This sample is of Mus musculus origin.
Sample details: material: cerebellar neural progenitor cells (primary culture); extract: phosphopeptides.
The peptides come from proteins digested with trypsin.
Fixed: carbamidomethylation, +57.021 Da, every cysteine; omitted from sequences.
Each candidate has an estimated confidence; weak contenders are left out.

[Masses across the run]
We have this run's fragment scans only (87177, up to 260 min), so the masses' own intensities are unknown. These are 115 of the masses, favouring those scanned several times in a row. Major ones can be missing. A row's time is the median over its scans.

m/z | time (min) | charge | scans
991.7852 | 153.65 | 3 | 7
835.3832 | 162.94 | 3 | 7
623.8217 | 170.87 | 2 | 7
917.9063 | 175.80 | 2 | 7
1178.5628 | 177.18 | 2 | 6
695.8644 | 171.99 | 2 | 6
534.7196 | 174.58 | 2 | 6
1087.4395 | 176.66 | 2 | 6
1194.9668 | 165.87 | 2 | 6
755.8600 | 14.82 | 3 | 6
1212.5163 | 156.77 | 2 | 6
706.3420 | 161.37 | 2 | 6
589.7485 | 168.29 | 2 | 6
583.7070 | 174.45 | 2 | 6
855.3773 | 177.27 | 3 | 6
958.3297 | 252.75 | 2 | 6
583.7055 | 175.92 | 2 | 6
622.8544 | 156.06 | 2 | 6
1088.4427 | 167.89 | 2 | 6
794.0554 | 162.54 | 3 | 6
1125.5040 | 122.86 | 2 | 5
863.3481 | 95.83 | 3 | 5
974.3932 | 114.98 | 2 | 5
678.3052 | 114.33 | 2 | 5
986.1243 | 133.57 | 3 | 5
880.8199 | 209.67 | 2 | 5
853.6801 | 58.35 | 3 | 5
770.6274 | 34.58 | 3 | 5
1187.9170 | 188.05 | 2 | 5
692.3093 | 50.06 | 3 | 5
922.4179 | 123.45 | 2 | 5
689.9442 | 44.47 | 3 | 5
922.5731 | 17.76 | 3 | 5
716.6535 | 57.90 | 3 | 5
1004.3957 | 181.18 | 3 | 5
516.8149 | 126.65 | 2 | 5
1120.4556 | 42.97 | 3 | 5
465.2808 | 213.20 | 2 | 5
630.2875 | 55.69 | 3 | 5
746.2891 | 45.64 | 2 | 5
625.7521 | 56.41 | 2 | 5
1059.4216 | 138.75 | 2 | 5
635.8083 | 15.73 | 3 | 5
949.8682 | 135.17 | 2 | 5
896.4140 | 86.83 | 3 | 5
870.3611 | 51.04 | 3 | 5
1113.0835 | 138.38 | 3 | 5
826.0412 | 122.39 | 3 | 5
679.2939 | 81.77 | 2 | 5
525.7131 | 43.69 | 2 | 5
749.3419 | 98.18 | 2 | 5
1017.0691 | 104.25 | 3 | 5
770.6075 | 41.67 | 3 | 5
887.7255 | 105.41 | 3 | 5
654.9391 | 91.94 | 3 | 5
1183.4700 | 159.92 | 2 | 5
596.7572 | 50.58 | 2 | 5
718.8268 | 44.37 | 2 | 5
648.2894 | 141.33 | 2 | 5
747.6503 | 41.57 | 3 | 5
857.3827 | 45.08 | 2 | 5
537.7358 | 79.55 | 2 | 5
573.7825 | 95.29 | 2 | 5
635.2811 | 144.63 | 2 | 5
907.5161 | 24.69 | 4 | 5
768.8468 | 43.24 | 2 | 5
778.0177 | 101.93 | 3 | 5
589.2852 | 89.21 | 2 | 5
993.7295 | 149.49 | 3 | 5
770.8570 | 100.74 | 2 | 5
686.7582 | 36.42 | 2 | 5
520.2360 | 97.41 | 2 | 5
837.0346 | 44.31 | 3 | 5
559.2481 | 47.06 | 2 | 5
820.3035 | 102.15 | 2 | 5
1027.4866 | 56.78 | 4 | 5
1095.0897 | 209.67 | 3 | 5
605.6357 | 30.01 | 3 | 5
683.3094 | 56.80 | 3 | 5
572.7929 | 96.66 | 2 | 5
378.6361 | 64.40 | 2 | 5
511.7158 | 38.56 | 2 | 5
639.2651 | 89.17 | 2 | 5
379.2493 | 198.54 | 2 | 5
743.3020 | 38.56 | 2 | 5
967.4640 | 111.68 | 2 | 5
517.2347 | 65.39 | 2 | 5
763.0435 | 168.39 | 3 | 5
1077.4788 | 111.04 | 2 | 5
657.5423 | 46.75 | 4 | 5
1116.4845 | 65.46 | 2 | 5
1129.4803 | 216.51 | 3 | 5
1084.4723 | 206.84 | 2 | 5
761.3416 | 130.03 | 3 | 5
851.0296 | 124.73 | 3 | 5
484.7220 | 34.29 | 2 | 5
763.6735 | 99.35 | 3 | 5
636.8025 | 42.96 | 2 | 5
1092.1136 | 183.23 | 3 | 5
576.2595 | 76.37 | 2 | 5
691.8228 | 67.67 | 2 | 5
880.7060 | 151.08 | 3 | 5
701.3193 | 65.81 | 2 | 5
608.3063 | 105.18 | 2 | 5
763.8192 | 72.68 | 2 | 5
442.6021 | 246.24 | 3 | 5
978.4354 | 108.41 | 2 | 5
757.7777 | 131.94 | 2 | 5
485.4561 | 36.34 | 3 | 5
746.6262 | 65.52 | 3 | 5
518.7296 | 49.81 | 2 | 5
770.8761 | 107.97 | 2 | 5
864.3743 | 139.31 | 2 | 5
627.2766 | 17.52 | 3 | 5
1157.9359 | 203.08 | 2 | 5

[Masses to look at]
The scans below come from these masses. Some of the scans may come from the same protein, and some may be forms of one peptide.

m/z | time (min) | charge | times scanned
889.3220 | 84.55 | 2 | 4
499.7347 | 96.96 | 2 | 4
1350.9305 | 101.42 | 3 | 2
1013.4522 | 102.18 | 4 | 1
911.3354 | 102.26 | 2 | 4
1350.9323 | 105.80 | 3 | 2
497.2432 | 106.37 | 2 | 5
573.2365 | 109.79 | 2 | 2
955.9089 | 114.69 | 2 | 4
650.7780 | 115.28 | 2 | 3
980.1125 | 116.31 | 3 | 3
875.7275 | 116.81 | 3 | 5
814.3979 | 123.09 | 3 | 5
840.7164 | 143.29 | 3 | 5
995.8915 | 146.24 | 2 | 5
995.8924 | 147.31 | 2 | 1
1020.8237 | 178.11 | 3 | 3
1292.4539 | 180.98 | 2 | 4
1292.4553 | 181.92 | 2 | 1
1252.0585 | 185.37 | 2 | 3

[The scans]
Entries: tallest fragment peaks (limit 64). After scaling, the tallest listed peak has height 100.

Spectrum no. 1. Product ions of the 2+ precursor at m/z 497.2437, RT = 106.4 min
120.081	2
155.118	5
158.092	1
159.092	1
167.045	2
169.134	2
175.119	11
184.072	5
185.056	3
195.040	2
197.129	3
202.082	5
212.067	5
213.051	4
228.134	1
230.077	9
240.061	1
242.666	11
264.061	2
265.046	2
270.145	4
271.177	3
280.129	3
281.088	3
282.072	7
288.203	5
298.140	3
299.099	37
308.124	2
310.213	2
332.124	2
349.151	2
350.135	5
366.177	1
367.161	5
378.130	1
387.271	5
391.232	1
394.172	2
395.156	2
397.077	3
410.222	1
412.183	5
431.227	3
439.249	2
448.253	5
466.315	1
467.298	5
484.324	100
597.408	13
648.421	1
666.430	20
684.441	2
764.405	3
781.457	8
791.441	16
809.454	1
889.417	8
Peak assignments:
mz,ion
175.119,y1 +R
288.203,y2 +L
387.271,y3 +V
484.324,y4 +P
242.666,y4++
597.408,y5 +I
764.405,y6 +S(ph)
230.077,b2 +ND
397.077,b3 +S(ph)
158.092,y1-NH3
271.177,y2-NH3
466.315,y4-H2O
467.298,y4-NH3
666.430,y6-H3PO4
781.457,y7-H3PO4
391.232,y7-H3PO4++
212.067,b2-H2O
213.051,b2-NH3
299.099,b3-H3PO4
412.183,b4-H3PO4
202.082,a2
448.253,prec-H3PO4++
169.134,PV-CO internal
197.129,PV internal
281.088,S(ph)I internal
310.213,IPV internal
Peptide matches: {"NDS(ph)IPVLR": 0.99}
From: Isoform 2 of Mitochondrial fission factor (Mff, Q6PCP5-2)

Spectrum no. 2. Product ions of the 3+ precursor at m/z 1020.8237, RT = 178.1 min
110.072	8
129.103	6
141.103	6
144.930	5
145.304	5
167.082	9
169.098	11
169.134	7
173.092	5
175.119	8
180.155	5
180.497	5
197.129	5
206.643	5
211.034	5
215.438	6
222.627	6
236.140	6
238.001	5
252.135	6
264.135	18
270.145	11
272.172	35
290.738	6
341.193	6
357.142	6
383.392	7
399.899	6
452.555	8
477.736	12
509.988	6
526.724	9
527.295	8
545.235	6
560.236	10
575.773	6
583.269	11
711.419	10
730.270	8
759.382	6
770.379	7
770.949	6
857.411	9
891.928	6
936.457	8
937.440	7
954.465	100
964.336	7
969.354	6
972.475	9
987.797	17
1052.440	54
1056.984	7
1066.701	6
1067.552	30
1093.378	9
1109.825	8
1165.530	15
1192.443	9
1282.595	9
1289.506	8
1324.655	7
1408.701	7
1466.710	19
Peak assignments:
mz,ion
175.119,y1 +R
272.172,y2 +P
1052.440,y9
526.724,y9++
1165.530,y10 +L
583.269,y10++
1282.595,b12
1466.710,b14 +LA
891.928,b17++ +TSQ
341.193,y3-H3PO4
527.295,y5-H3PO4
770.379,y7-H3PO4
857.411,y8-H3PO4
954.465,y9-H3PO4
477.736,y9-H3PO4++
1067.552,y10-H3PO4
357.142,b4-H2O
575.773,b11-NH3++
173.092,AT internal
110.072,imm H
Peptide matches: {"ASESITDVHLNDLATSQILPSNESVS(ph)PR": 0.85, "something else": 0.15}
From: Ubiquitin carboxyl-terminal hydrolase 33 (Usp33, Q8R5K2)

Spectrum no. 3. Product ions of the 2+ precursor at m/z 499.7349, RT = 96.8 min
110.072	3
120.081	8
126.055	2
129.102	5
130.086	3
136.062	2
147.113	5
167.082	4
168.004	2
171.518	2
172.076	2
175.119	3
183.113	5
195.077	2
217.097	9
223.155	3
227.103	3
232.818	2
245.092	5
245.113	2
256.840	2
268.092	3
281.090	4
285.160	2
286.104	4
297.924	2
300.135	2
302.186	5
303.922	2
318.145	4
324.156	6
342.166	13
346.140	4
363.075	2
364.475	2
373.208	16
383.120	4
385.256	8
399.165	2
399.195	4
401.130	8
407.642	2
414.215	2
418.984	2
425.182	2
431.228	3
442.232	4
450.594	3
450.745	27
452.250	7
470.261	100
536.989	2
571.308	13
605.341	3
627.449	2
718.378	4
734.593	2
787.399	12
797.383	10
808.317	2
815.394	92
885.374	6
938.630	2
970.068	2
Peak assignments:
mz,ion
147.113,y1 +K
373.208,y3 +PE
470.261,y4 +P
571.308,y5 +T
718.378,y6 +F
885.374,y7 +S(ph)
281.090,b2 +LS(ph)
129.102,y1-H2O
130.086,y1-NH3
452.250,y4-H2O
787.399,y7-H3PO4
183.113,b2-H3PO4
431.228,b4-H3PO4
450.745,prec-H3PO4++
227.103,PE internal
324.156,PPE internal
120.081,imm F
Peptide matches: {"LS(ph)FTPPEK": 0.99}
From: Serine/threonine-protein kinase PAK 2 (Pak2, Q8CIN4)

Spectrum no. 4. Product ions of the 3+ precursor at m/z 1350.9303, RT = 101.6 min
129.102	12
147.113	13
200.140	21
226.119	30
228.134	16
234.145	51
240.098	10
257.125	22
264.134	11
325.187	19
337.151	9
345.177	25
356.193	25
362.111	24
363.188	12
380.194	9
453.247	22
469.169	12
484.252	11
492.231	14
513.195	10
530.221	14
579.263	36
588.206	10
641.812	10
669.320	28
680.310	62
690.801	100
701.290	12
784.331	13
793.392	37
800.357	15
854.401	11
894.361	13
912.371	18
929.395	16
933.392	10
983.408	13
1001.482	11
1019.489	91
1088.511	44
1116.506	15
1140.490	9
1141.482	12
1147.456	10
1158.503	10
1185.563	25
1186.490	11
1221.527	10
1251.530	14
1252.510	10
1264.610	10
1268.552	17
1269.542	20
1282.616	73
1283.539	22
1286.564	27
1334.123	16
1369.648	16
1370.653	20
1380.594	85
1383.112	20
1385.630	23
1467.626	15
Peak assignments:
mz,ion
147.113,y1 +K
234.145,y2 +S
363.188,y3 +E
492.231,y4 +E
579.263,y5 +S
680.310,y6 +T
793.392,y7 +L
1019.489,y9 +PE
1186.490,y10 +S(ph)
1283.539,y11 +P
1380.594,y12 +P
690.801,y12++
1467.626,y13 +S
1383.112,y25++
228.134,b2 +NI
356.193,b3 +Q
484.252,b4 +Q
800.357,b7 +DNS
929.395,b8 +E
1158.503,b11 +AGT
1286.564,b12 +Q
129.102,y1-H2O
345.177,y3-H2O
1001.482,y9-H2O
1088.511,y10-H3PO4
1185.563,y11-H3PO4
1282.616,y12-H3PO4
641.812,y12-H3PO4++
1369.648,y13-H3PO4
1334.123,y25-H3PO4++
912.371,b8-NH3
983.408,b9-NH3
1140.490,b11-H2O
1141.482,b11-NH3
1268.552,b12-H2O
1269.542,b12-NH3
200.140,a2
226.119,QP internal
257.125,QQ internal
325.187,PQV internal
362.111,PPS(ph) internal
453.247,QPQV internal
588.206,PPS(ph)PE internal
669.320,PQVQTD internal
701.290,PPS(ph)PEL internal
1370.653,y13-H3PO4 13C
Peptide matches: {"NIQQDNSEAGTQPQVQTDGQQTSQSPPS(ph)PELTSEESK": 0.99}
From: Heat shock protein 105 kDa (Hsph1, Q61699)

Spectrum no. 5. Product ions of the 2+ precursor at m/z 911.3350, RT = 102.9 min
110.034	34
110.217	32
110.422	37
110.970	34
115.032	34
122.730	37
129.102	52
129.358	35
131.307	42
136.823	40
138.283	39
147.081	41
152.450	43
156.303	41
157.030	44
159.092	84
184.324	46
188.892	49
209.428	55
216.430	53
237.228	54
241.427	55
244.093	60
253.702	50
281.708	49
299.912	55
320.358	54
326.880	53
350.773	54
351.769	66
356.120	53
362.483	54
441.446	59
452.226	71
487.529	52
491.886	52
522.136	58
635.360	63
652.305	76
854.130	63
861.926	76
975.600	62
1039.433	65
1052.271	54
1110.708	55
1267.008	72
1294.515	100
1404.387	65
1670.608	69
Peak assignments:
mz,ion
452.226,y4
652.305,y6 +EA
1039.433,y9 +EEE
244.093,b2 +DQ
1294.515,y12-H3PO4
159.092,imm W
Peptide matches: {"DQWGS(ph)EEEEEAGGYR": 0.90}
From: Cdc42 effector protein 4 (Cdc42ep4, Q9JM96)

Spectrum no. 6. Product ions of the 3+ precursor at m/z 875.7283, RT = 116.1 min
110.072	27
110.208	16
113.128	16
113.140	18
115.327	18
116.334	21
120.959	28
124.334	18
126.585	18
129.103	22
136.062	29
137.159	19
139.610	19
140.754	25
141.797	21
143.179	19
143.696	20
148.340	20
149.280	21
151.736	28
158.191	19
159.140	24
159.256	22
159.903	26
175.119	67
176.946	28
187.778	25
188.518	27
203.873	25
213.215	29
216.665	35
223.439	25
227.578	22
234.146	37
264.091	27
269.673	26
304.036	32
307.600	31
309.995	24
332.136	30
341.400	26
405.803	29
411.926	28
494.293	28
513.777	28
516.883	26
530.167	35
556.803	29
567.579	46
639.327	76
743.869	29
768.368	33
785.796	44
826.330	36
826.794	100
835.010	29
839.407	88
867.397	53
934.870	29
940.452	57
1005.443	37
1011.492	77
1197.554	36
Peak assignments:
mz,ion
175.119,y1 +R
639.327,y5
768.368,y6 +E
839.407,y7 +A
940.452,y8 +T
1011.492,y9 +A
1197.554,y11 +DA
867.397,b9
743.869,y14-H2O++
110.072,imm H
Peptide matches: {"ETAAAHQASSS(ph)PPIDAATAEPYGFR": 0.50, "ET(ph)AAAHQASSSPPIDAATAEPYGFR": 0.25, "ETAAAHQASS(ph)SPPIDAATAEPYGFR": 0.10}
The doubt is over which residue is modified.
From: Microtubule-associated protein 1B (Map1b, P14873)

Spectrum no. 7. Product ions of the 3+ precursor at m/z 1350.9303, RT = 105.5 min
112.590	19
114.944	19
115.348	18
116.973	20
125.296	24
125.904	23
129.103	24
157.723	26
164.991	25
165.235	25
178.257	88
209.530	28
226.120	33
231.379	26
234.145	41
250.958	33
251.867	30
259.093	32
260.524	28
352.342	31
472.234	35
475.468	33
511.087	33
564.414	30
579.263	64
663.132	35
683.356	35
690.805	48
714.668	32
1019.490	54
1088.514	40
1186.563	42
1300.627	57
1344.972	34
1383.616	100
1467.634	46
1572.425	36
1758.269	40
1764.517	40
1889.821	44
Peak assignments:
mz,ion
234.145,y2 +SK
579.263,y5 +SEE
1019.490,y9
1300.627,y12 +PPS
1467.634,y13 +S(ph)
1383.616,b13
129.103,y1-H2O
1088.514,y10-H2O
Peptide matches: {"NIQQDNSEAGTQPQVQTDGQQTSQS(ph)PPSPELTSEESK": 0.45, "NIQQDNSEAGTQPQVQTDGQQTSQSPPS(ph)PELTSEESK": 0.05, "something else": 0.50}
The doubt is over which residue is modified.
From: Heat shock protein 105 kDa (Hsph1, Q61699), if the peptide is right

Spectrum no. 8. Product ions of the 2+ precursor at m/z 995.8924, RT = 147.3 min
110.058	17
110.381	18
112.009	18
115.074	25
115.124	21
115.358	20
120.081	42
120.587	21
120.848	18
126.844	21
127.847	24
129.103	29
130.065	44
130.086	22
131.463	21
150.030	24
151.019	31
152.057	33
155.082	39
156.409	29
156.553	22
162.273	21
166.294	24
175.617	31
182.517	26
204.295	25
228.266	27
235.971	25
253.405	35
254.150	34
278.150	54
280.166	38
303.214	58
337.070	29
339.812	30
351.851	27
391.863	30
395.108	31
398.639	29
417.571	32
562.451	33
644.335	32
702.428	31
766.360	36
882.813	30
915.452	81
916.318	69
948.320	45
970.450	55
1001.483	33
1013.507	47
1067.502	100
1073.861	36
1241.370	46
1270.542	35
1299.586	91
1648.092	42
Peak assignments:
mz,ion
766.360,y8
970.450,y10 +GF
1067.502,y11 +P
129.103,y1-H2O
130.086,y1-NH3
1299.586,y13-H3PO4
120.081,imm F
Peptide matches: {"ESS(ph)PLYS(ph)PGFSDSTSAAK": 0.45, "ES(ph)SPLYS(ph)PGFSDSTSAAK": 0.15, "something else": 0.40}
The doubt is over which residue is modified.
From: Microtubule-associated protein 1B (Map1b, P14873), if the peptide is right

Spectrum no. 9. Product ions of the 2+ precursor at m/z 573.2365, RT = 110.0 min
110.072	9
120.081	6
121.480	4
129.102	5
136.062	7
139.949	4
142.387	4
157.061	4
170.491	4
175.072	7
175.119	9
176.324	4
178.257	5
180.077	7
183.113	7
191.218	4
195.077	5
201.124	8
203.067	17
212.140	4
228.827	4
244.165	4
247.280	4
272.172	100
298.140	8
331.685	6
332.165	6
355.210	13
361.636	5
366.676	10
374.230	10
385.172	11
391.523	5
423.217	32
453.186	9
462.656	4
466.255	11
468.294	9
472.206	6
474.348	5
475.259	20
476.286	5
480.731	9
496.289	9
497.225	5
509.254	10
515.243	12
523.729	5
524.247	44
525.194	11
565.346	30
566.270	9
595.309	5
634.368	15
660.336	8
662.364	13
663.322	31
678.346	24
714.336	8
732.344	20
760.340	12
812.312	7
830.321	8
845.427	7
Peak assignments:
mz,ion
175.119,y1 +R
272.172,y2 +P
453.186,y3 +T(ph)
566.270,y4 +L
663.322,y5 +P
332.165,y5++
830.321,y6 +S(ph)
472.206,y7++ +I
203.067,b2 +SD
355.210,y3-H3PO4
468.294,y4-H3PO4
565.346,y5-H3PO4
732.344,y6-H3PO4
812.312,y6-H2O
366.676,y6-H3PO4++
845.427,y7-H3PO4
423.217,y7-H3PO4++
480.731,y8-H3PO4++
298.140,b3-H2O
385.172,b4-H3PO4
595.309,b6-H3PO4
175.072,a2
524.247,prec-H3PO4++
Peptide matches: {"SDIS(ph)PLT(ph)PR": 0.99}
From: Microtubule-associated protein 1B (Map1b, P14873)

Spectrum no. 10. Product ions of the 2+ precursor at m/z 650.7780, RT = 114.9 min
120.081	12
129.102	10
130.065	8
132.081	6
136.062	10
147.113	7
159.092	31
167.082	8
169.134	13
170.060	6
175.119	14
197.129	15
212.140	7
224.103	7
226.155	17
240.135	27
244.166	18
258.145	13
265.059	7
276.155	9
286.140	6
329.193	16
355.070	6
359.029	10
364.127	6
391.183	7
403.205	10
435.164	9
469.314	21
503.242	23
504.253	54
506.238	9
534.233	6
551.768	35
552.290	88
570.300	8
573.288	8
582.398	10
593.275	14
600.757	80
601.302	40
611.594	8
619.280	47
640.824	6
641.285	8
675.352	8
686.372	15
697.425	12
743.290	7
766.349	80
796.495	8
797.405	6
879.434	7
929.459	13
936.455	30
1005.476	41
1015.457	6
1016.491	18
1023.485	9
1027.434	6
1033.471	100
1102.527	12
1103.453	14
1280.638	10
Peak assignments:
mz,ion
147.113,y1 +K
276.155,y2 +E
391.183,y3 +D
1027.434,y8
129.102,y1-H2O
258.145,y2-H2O
573.288,y5-H3PO4
686.372,y6-H3PO4
766.349,y6-H2O
929.459,y8-H3PO4
1016.491,y9-H3PO4
159.092,imm W
Peptide matches: {"WSDQLS(ph)LDEK": 0.99}
From: WD repeat and FYVE domain-containing protein 3 (Wdfy3, Q6VNB8)

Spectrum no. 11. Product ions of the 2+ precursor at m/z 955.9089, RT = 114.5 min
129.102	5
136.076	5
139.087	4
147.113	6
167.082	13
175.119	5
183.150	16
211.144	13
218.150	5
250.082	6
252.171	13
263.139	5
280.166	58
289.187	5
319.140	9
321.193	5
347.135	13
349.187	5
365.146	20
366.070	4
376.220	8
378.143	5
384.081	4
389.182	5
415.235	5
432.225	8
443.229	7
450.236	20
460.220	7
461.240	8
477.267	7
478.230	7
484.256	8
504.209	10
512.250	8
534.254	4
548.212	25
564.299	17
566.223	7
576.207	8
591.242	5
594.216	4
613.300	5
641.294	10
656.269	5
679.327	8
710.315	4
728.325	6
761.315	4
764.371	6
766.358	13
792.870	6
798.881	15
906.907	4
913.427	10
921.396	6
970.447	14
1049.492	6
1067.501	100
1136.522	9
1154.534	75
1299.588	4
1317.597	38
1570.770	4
Peak assignments:
mz,ion
147.113,y1 +K
218.150,y2 +A
289.187,y3 +A
376.220,y4 +S
477.267,y5 +T
564.299,y6 +S
679.327,y7 +D
766.358,y8 +S
913.427,y9 +F
970.447,y10 +G
1067.501,y11 +P
534.254,y11++
1154.534,y12 +S
1317.597,y13 +Y
764.371,y15++ +PL
384.081,b3 +ESS(ph)
594.216,b5 +PL
129.102,y1-H2O
1049.492,y11-H2O
1136.522,y12-H2O
1299.588,y13-H2O
798.881,y16-H3PO4++
366.070,b3-H2O
576.207,b5-H2O
566.223,a5
183.150,PL-CO internal
211.144,PL internal
378.143,S(ph)PL internal
389.182,SPGF internal
461.240,PLYS internal
504.209,PGFSD internal
591.242,PGFSDS internal
136.076,imm Y
Peptide matches: {"ESS(ph)PLYSPGFSDSTSAAK": 0.98}
From: Microtubule-associated protein 1B (Map1b, P14873)

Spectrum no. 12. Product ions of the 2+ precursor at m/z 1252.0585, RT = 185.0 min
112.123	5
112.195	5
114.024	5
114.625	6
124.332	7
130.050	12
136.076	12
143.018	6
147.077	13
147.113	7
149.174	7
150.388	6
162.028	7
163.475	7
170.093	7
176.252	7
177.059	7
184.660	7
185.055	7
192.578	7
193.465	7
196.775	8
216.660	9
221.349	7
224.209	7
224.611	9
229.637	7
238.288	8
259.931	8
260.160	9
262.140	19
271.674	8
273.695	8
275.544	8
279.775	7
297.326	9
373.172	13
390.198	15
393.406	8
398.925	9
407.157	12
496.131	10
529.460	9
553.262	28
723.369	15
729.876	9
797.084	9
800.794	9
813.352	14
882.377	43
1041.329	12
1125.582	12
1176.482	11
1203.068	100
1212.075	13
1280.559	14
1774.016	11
Peak assignments:
mz,ion
147.113,y1 +K
262.140,y2 +D
390.198,y3 +Q
553.262,y4 +Y
723.369,y6 +GL
1125.582,y10
813.352,b7
1176.482,b10 +S(ph)PV
373.172,y3-NH3
882.377,b8-H3PO4
1280.559,b12-H3PO4
1203.068,prec-H3PO4++
407.157,YQD internal
136.076,imm Y
Peptide matches: {"(pyro)-QGFPDRES(ph)PVSDLTSTGLYQDK": 0.90}
From: Microtubule-associated protein 1B (Map1b, P14873)

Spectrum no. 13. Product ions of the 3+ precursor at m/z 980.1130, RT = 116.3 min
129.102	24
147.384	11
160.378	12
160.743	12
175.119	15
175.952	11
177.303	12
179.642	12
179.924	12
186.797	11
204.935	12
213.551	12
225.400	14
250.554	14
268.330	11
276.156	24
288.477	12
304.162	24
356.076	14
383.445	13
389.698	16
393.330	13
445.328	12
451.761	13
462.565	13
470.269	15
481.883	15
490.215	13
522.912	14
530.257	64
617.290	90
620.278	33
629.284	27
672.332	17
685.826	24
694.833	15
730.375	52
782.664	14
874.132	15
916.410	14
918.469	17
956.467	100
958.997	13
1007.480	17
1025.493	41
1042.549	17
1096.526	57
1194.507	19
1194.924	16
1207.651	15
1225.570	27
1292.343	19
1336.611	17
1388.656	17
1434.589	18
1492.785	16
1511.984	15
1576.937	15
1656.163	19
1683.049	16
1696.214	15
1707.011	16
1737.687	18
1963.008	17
Peak assignments:
mz,ion
175.119,y1 +R
304.162,y2 +E
530.257,y4 +PE
617.290,y5 +S
730.375,y6 +L
956.467,y8 +PE
1194.507,y10 +AS(ph)
1388.656,b14
694.833,b14++
1025.493,y9-H3PO4
1096.526,y10-H3PO4
1225.570,y11-H3PO4
1434.589,y12-NH3
629.284,b13-H2O++
685.826,b14-H2O++
Peptide matches: {"TSEAGPDKETASTLVQEAS(ph)PELSPEER": 0.90}
From: Cholesin (Chlsn, Q9CXL3)

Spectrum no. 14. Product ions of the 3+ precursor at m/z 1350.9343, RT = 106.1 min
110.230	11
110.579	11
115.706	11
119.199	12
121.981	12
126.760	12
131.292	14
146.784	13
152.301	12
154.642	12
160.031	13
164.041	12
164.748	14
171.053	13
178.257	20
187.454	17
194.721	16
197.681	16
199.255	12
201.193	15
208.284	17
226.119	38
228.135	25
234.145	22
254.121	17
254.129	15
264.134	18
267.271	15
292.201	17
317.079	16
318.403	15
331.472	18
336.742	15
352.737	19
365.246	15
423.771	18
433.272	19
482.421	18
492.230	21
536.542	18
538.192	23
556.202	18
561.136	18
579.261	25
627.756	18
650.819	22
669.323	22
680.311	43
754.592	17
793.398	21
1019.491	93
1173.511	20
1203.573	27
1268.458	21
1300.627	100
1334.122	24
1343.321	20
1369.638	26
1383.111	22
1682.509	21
Same precursor as scan 4, but 4 min later. A modification may sit on another residue here, which would move the fragments between the two sites. The peaks in common include that scan's b2, y2, y4, y5, y6, y7, y9 and y25++.
Peak assignments:
mz,ion
234.145,y2 +SK
492.230,y4 +EE
579.261,y5 +S
680.311,y6 +T
793.398,y7 +L
1019.491,y9 +PE
1203.573,y11 +PS
1300.627,y12 +P
650.819,y12++
1383.111,y25++
228.135,b2 +NI
1369.638,y13-H3PO4
1334.122,y25-H3PO4++
669.323,PQVQTD internal
Peptide matches: {"NIQQDNSEAGTQPQVQTDGQQTSQS(ph)PPSPELTSEESK": 0.75, "NIQQDNSEAGTQPQVQTDGQQTS(ph)QSPPSPELTSEESK": 0.10, "something else": 0.15}
The doubt is over which residue is modified.
From: Heat shock protein 105 kDa (Hsph1, Q61699)

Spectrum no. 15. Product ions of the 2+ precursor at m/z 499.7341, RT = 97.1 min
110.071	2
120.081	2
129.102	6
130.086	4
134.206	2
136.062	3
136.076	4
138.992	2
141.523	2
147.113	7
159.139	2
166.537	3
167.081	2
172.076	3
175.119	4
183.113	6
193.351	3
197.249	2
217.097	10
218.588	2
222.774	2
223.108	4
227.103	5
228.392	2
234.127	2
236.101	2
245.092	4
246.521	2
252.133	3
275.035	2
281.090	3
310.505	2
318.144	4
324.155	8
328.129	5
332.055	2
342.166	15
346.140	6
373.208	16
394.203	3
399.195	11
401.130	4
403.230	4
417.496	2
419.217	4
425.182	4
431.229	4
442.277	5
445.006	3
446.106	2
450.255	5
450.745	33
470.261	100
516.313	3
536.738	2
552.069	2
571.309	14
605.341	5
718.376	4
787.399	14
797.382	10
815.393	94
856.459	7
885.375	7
Same precursor as scan 3 and at about the same time. Recurring here: scan 3's b2, y1, y3, y4, y5, y6 and y7.
Peak assignments:
mz,ion
147.113,y1 +K
373.208,y3 +PE
470.261,y4 +P
571.309,y5 +T
718.376,y6 +F
885.375,y7 +S(ph)
281.090,b2 +LS(ph)
129.102,y1-H2O
130.086,y1-NH3
787.399,y7-H3PO4
394.203,y7-H3PO4++
183.113,b2-H3PO4
431.229,b4-H3PO4
450.745,prec-H3PO4++
227.103,PE internal
324.155,PPE internal
120.081,imm F
Peptide matches: {"LS(ph)FTPPEK": 0.99}
From: Serine/threonine-protein kinase PAK 2 (Pak2, Q8CIN4)

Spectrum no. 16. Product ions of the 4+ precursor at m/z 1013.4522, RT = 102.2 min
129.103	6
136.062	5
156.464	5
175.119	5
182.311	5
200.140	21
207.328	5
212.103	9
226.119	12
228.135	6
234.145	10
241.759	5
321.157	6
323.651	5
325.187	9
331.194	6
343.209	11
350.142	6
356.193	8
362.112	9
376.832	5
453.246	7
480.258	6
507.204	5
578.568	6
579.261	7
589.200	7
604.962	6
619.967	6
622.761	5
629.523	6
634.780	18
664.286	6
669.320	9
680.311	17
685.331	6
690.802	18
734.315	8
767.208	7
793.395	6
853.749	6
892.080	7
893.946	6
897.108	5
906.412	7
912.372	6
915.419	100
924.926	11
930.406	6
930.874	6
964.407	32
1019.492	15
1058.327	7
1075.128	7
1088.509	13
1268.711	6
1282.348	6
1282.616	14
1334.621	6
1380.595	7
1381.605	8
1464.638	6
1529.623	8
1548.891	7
The same neutral mass as scan 4, in a different charge state. The peaks in common include scan 4's b3, y2, y5, y6, y7, y9, y12 and y12++.
Peak assignments:
mz,ion
234.145,y2 +SK
579.261,y5 +SEE
680.311,y6 +T
793.395,y7 +L
1019.492,y9 +PE
1380.595,y12 +PPS(ph)
690.802,y12++
734.315,y13++ +S
228.135,b2 +NI
356.193,b3 +Q
129.103,y1-H2O
1088.509,y10-H3PO4
1282.616,y12-H3PO4
685.331,y13-H3PO4++
912.372,b8-NH3
200.140,a2
325.187,PQV internal
362.112,PPS(ph) internal
453.246,QPQV internal
669.320,PQVQTD internal
1381.605,y12 13C
Peptide matches: {"NIQQDNSEAGTQPQVQTDGQQTSQSPPS(ph)PELTSEESK": 0.90}
From: Heat shock protein 105 kDa (Hsph1, Q61699)

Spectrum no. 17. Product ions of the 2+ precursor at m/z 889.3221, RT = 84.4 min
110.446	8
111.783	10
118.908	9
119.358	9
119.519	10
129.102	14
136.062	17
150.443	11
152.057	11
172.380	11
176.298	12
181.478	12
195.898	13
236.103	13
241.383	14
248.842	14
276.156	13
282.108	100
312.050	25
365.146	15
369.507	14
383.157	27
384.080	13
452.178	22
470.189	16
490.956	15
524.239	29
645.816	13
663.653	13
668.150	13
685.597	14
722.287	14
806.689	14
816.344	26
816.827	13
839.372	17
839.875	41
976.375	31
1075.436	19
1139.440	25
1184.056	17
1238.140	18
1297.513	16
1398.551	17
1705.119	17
Peak assignments:
mz,ion
276.156,y2 +EK
524.239,y4 +TM(ox)
816.344,y6 +YE
976.375,y7 +C
1139.440,y8 +Y
1297.513,y10 +SA
1398.551,y11 +T
129.102,y1-H2O
1075.436,y8-CH4SO
282.108,b3-H3PO4
383.157,b4-H3PO4
470.189,b5-H3PO4
Peptide matches: {"S(ph)PDTSAYCYETM(ox)EK": 0.99}
From: Microtubule-associated protein 1B (Map1b, P14873)

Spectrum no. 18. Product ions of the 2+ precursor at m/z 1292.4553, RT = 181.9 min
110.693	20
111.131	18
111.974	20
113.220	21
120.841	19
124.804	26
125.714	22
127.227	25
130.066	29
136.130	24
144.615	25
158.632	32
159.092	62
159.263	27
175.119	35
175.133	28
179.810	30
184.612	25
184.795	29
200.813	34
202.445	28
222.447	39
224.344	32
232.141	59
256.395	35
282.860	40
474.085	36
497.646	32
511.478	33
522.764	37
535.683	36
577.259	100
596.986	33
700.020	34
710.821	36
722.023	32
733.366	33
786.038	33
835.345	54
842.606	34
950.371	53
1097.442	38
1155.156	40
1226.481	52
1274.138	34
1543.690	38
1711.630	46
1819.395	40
Peak assignments:
mz,ion
175.119,y1 +R
232.141,y2 +G
577.259,y5 +SEE
835.345,y7 +EE
950.371,y8 +D
1097.442,y9 +F
1226.481,y10 +E
1711.630,y14-H3PO4
159.092,imm W
Peptide matches: {"TEDGGWEWS(ph)DDEFDEESEEGR": 0.90}
From: Serine/threonine-protein kinase OSR1 (Oxsr1, Q6P9R2)

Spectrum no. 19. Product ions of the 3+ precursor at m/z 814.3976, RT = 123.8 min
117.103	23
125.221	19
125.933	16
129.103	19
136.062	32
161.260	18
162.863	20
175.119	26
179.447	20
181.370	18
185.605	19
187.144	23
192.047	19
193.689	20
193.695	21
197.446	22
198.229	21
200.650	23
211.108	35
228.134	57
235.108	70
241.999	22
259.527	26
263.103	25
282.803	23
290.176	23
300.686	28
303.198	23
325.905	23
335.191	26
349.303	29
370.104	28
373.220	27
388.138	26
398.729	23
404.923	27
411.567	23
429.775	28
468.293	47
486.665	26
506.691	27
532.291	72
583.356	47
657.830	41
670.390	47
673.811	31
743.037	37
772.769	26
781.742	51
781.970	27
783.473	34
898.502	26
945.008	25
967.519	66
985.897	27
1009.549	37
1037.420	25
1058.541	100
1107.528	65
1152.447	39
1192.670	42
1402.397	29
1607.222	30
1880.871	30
Peak assignments:
mz,ion
175.119,y1 +R
373.220,y3 +TP
583.356,y5 +PL
670.390,y6 +S
783.473,y7 +I
898.502,y8 +D
1107.528,y19++
228.134,b2 +VQ
468.293,y4-H2O
1192.670,y11-H3PO4
1058.541,y19-H3PO4++
211.108,b2-NH3
967.519,b9-NH3
781.742,prec-H3PO4+++
Peptide matches: {"VQSLEGEKLS(ph)PKS(ph)DISPLTPR": 0.85, "something else": 0.15}
From: Microtubule-associated protein 1B (Map1b, P14873)

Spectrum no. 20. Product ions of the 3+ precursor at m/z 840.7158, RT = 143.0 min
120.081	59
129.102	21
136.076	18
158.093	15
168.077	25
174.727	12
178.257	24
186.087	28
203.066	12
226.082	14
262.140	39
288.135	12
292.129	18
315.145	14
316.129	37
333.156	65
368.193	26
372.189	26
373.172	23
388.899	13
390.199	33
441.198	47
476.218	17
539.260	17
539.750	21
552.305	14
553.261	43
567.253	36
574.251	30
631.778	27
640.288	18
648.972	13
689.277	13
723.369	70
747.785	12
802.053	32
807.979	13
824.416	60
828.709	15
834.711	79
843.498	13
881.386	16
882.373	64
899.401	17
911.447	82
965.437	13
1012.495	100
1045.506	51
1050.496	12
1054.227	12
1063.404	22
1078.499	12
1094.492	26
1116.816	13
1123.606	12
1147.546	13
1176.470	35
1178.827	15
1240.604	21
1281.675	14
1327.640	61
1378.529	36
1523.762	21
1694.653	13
Compared with scan 12, the neutral mass is about 17.02 Da heavier. Recurring here: scan 12's y2, y3, y4 and y6.
Peak assignments:
mz,ion
262.140,y2 +DK
390.199,y3 +Q
553.261,y4 +Y
723.369,y6 +GL
824.416,y7 +T
911.447,y8 +S
1012.495,y9 +T
1240.604,y11 +DL
1327.640,y12 +S
1523.762,y14 +PV
1094.492,y19++
186.087,b2 +QG
333.156,b3 +F
129.102,y1-H2O
372.189,y3-H2O
373.172,y3-NH3
1045.506,y19-H3PO4++
1147.546,y21-H3PO4++
168.077,b2-H2O
315.145,b3-H2O
316.129,b3-NH3
1176.470,b10-NH3
1378.529,b12-NH3
689.277,b12-H2O++
158.093,a2
834.711,prec-H2O+++
203.066,SD internal
292.129,YQ internal
120.081,imm F
136.076,imm Y
Peptide matches: {"QGFPDRES(ph)PVSDLTSTGLYQDK": 0.99}
From: Microtubule-associated protein 1B (Map1b, P14873)

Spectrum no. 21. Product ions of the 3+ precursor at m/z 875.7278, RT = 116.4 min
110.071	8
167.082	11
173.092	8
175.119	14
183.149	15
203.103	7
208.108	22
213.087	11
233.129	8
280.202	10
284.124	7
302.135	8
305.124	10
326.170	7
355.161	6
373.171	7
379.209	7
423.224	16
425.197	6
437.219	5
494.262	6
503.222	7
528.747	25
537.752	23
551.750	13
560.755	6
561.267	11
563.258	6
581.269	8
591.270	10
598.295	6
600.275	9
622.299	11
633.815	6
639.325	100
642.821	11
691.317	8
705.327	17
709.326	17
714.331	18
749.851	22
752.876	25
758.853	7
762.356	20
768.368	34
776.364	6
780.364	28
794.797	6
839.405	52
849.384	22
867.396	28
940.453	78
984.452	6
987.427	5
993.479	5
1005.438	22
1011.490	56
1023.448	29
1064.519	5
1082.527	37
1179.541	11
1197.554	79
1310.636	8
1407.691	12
Peak assignments:
mz,ion
175.119,y1 +R
379.209,y3 +GF
639.325,y5 +PY
768.368,y6 +E
839.405,y7 +A
940.453,y8 +T
1011.490,y9 +A
1082.527,y10 +A
1197.554,y11 +D
1310.636,y12 +I
1407.691,y13 +P
752.876,y14++ +P
302.135,b3 +ETA
373.171,b4 +A
581.269,b6 +AH
709.326,b7 +Q
780.364,b8 +A
867.396,b9 +S
622.299,y5-NH3
993.479,y9-H2O
1064.519,y10-H2O
1179.541,y11-H2O
213.087,b2-H2O
284.124,b3-H2O
563.258,b6-H2O
691.317,b7-H2O
762.356,b8-H2O
849.384,b9-H2O
425.197,b9-H2O++
1023.448,b11-H3PO4
560.755,b12-H3PO4++
758.853,b16-H3PO4++
203.103,a2
173.092,TA internal
326.170,PID internal
423.224,PPID internal
494.262,PPIDA internal
110.071,imm H
Peptide matches: {"ETAAAHQASSS(ph)PPIDAATAEPYGFR": 0.70, "ETAAAHQASS(ph)SPPIDAATAEPYGFR": 0.25}
The doubt is over which residue is modified.
From: Microtubule-associated protein 1B (Map1b, P14873)

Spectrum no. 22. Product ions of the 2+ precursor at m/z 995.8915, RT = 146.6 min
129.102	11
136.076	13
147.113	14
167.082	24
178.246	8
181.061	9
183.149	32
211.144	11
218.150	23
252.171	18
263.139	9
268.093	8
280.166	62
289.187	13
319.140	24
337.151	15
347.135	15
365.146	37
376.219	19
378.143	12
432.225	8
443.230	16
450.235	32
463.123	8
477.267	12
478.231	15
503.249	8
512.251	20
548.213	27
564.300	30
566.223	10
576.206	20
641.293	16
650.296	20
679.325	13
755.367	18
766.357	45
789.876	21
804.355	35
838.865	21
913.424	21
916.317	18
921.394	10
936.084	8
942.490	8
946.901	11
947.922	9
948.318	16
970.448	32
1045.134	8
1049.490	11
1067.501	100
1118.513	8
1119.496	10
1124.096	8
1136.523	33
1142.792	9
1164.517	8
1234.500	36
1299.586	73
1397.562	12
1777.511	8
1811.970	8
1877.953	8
Against scan 11, this peptide measures about 79.97 Da heavier. The peaks in common include scan 11's y4, y5, y6, y7, y8, y9, y10 and y11. Moved by the same mass, divided by the ion's charge: scan 11's y12 to 1234.500, y13 to 1397.562, y15++ to 804.355.
Peak assignments:
mz,ion
147.113,y1 +K
218.150,y2 +A
289.187,y3 +A
376.219,y4 +S
477.267,y5 +T
564.300,y6 +S
679.325,y7 +D
766.357,y8 +S
913.424,y9 +F
970.448,y10 +G
1067.501,y11 +P
1234.500,y12 +S(ph)
1397.562,y13 +Y
804.355,y15++ +PL
129.102,y1-H2O
1049.490,y11-H2O
1136.523,y12-H3PO4
1299.586,y13-H3PO4
650.296,y13-H3PO4++
755.367,y15-H3PO4++
838.865,y16-H3PO4++
463.123,b4-H2O
576.206,b5-H2O
946.901,prec-H3PO4++
183.149,PL-CO internal
211.144,PL internal
378.143,S(ph)PL internal
136.076,imm Y
Peptide matches: {"ESS(ph)PLYS(ph)PGFSDSTSAAK": 0.95, "ES(ph)SPLYS(ph)PGFSDSTSAAK": 0.05}
The doubt is over which residue is modified.
From: Microtubule-associated protein 1B (Map1b, P14873)

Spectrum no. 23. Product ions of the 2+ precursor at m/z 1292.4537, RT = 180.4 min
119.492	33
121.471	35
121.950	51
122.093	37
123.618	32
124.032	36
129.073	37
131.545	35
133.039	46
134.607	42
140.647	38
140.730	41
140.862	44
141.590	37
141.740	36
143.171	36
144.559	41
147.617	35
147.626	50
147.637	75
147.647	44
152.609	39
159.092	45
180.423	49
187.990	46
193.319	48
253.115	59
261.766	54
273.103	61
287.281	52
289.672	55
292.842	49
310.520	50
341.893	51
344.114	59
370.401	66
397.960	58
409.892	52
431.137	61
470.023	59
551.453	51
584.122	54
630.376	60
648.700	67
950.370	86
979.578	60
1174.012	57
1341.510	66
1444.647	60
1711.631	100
Peak assignments:
mz,ion
950.370,y8
1341.510,y11 +DEF
1711.631,y14-H3PO4
159.092,imm W
Peptide matches: {"TEDGGWEWS(ph)DDEFDEESEEGR": 0.55, "something else": 0.45}
From: Serine/threonine-protein kinase OSR1 (Oxsr1, Q6P9R2), if the peptide is right

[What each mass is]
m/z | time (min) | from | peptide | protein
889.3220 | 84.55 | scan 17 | S(ph)PDTSAYCYETM(ox)EK | Map1b
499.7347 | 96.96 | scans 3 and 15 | LS(ph)FTPPEK | Pak2
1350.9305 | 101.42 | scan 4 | NIQQDNSEAGTQPQVQTDGQQTSQSPPS(ph)PELTSEESK | Hsph1
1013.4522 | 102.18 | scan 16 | NIQQDNSEAGTQPQVQTDGQQTSQSPPS(ph)PELTSEESK | Hsph1
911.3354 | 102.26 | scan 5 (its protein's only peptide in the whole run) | DQWGS(ph)EEEEEAGGYR | Cdc42ep4 (rests on one peptide)
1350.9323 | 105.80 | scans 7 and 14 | NIQQDNSEAGTQPQVQTDGQQTSQS(ph)PPSPELTSEESK (site uncertain) | Hsph1
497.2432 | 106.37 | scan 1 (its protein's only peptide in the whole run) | NDS(ph)IPVLR | Mff (rests on one peptide)
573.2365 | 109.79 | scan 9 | SDIS(ph)PLT(ph)PR | Map1b
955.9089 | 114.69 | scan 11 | ESS(ph)PLYSPGFSDSTSAAK | Map1b
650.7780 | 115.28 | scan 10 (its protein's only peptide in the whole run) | WSDQLS(ph)LDEK | Wdfy3 (rests on one peptide)
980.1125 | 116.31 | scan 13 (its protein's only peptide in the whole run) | TSEAGPDKETASTLVQEAS(ph)PELSPEER | Chlsn (rests on one peptide)
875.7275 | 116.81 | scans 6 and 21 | ETAAAHQASSS(ph)PPIDAATAEPYGFR (site uncertain) | Map1b
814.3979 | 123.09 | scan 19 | VQSLEGEKLS(ph)PKS(ph)DISPLTPR | Map1b
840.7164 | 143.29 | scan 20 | QGFPDRES(ph)PVSDLTSTGLYQDK | Map1b
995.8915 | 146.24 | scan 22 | ESS(ph)PLYS(ph)PGFSDSTSAAK (site uncertain) | Map1b
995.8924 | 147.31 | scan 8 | ESS(ph)PLYS(ph)PGFSDSTSAAK (only a guess) | Map1b, if the peptide is right
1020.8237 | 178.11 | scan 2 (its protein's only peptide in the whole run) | ASESITDVHLNDLATSQILPSNESVS(ph)PR | Usp33 (rests on one peptide)
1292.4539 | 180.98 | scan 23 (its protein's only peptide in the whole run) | TEDGGWEWS(ph)DDEFDEESEEGR (uncertain) | Oxsr1, if the peptide is right (rests on one peptide)
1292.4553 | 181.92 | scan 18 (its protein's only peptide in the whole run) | TEDGGWEWS(ph)DDEFDEESEEGR | Oxsr1 (rests on one peptide)
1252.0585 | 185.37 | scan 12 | (pyro)-QGFPDRES(ph)PVSDLTSTGLYQDK | Map1b

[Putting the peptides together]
- Scans 6, 9, 11, 12, 17, 19, 20, 21 and 22: 6 peptides of Microtubule-associated protein 1B (Map1b, P14873). These scans cover residues 1431-1452, 1766-1829 and 2030-2043 of its 2464 residues. Scan 8 may belong here too.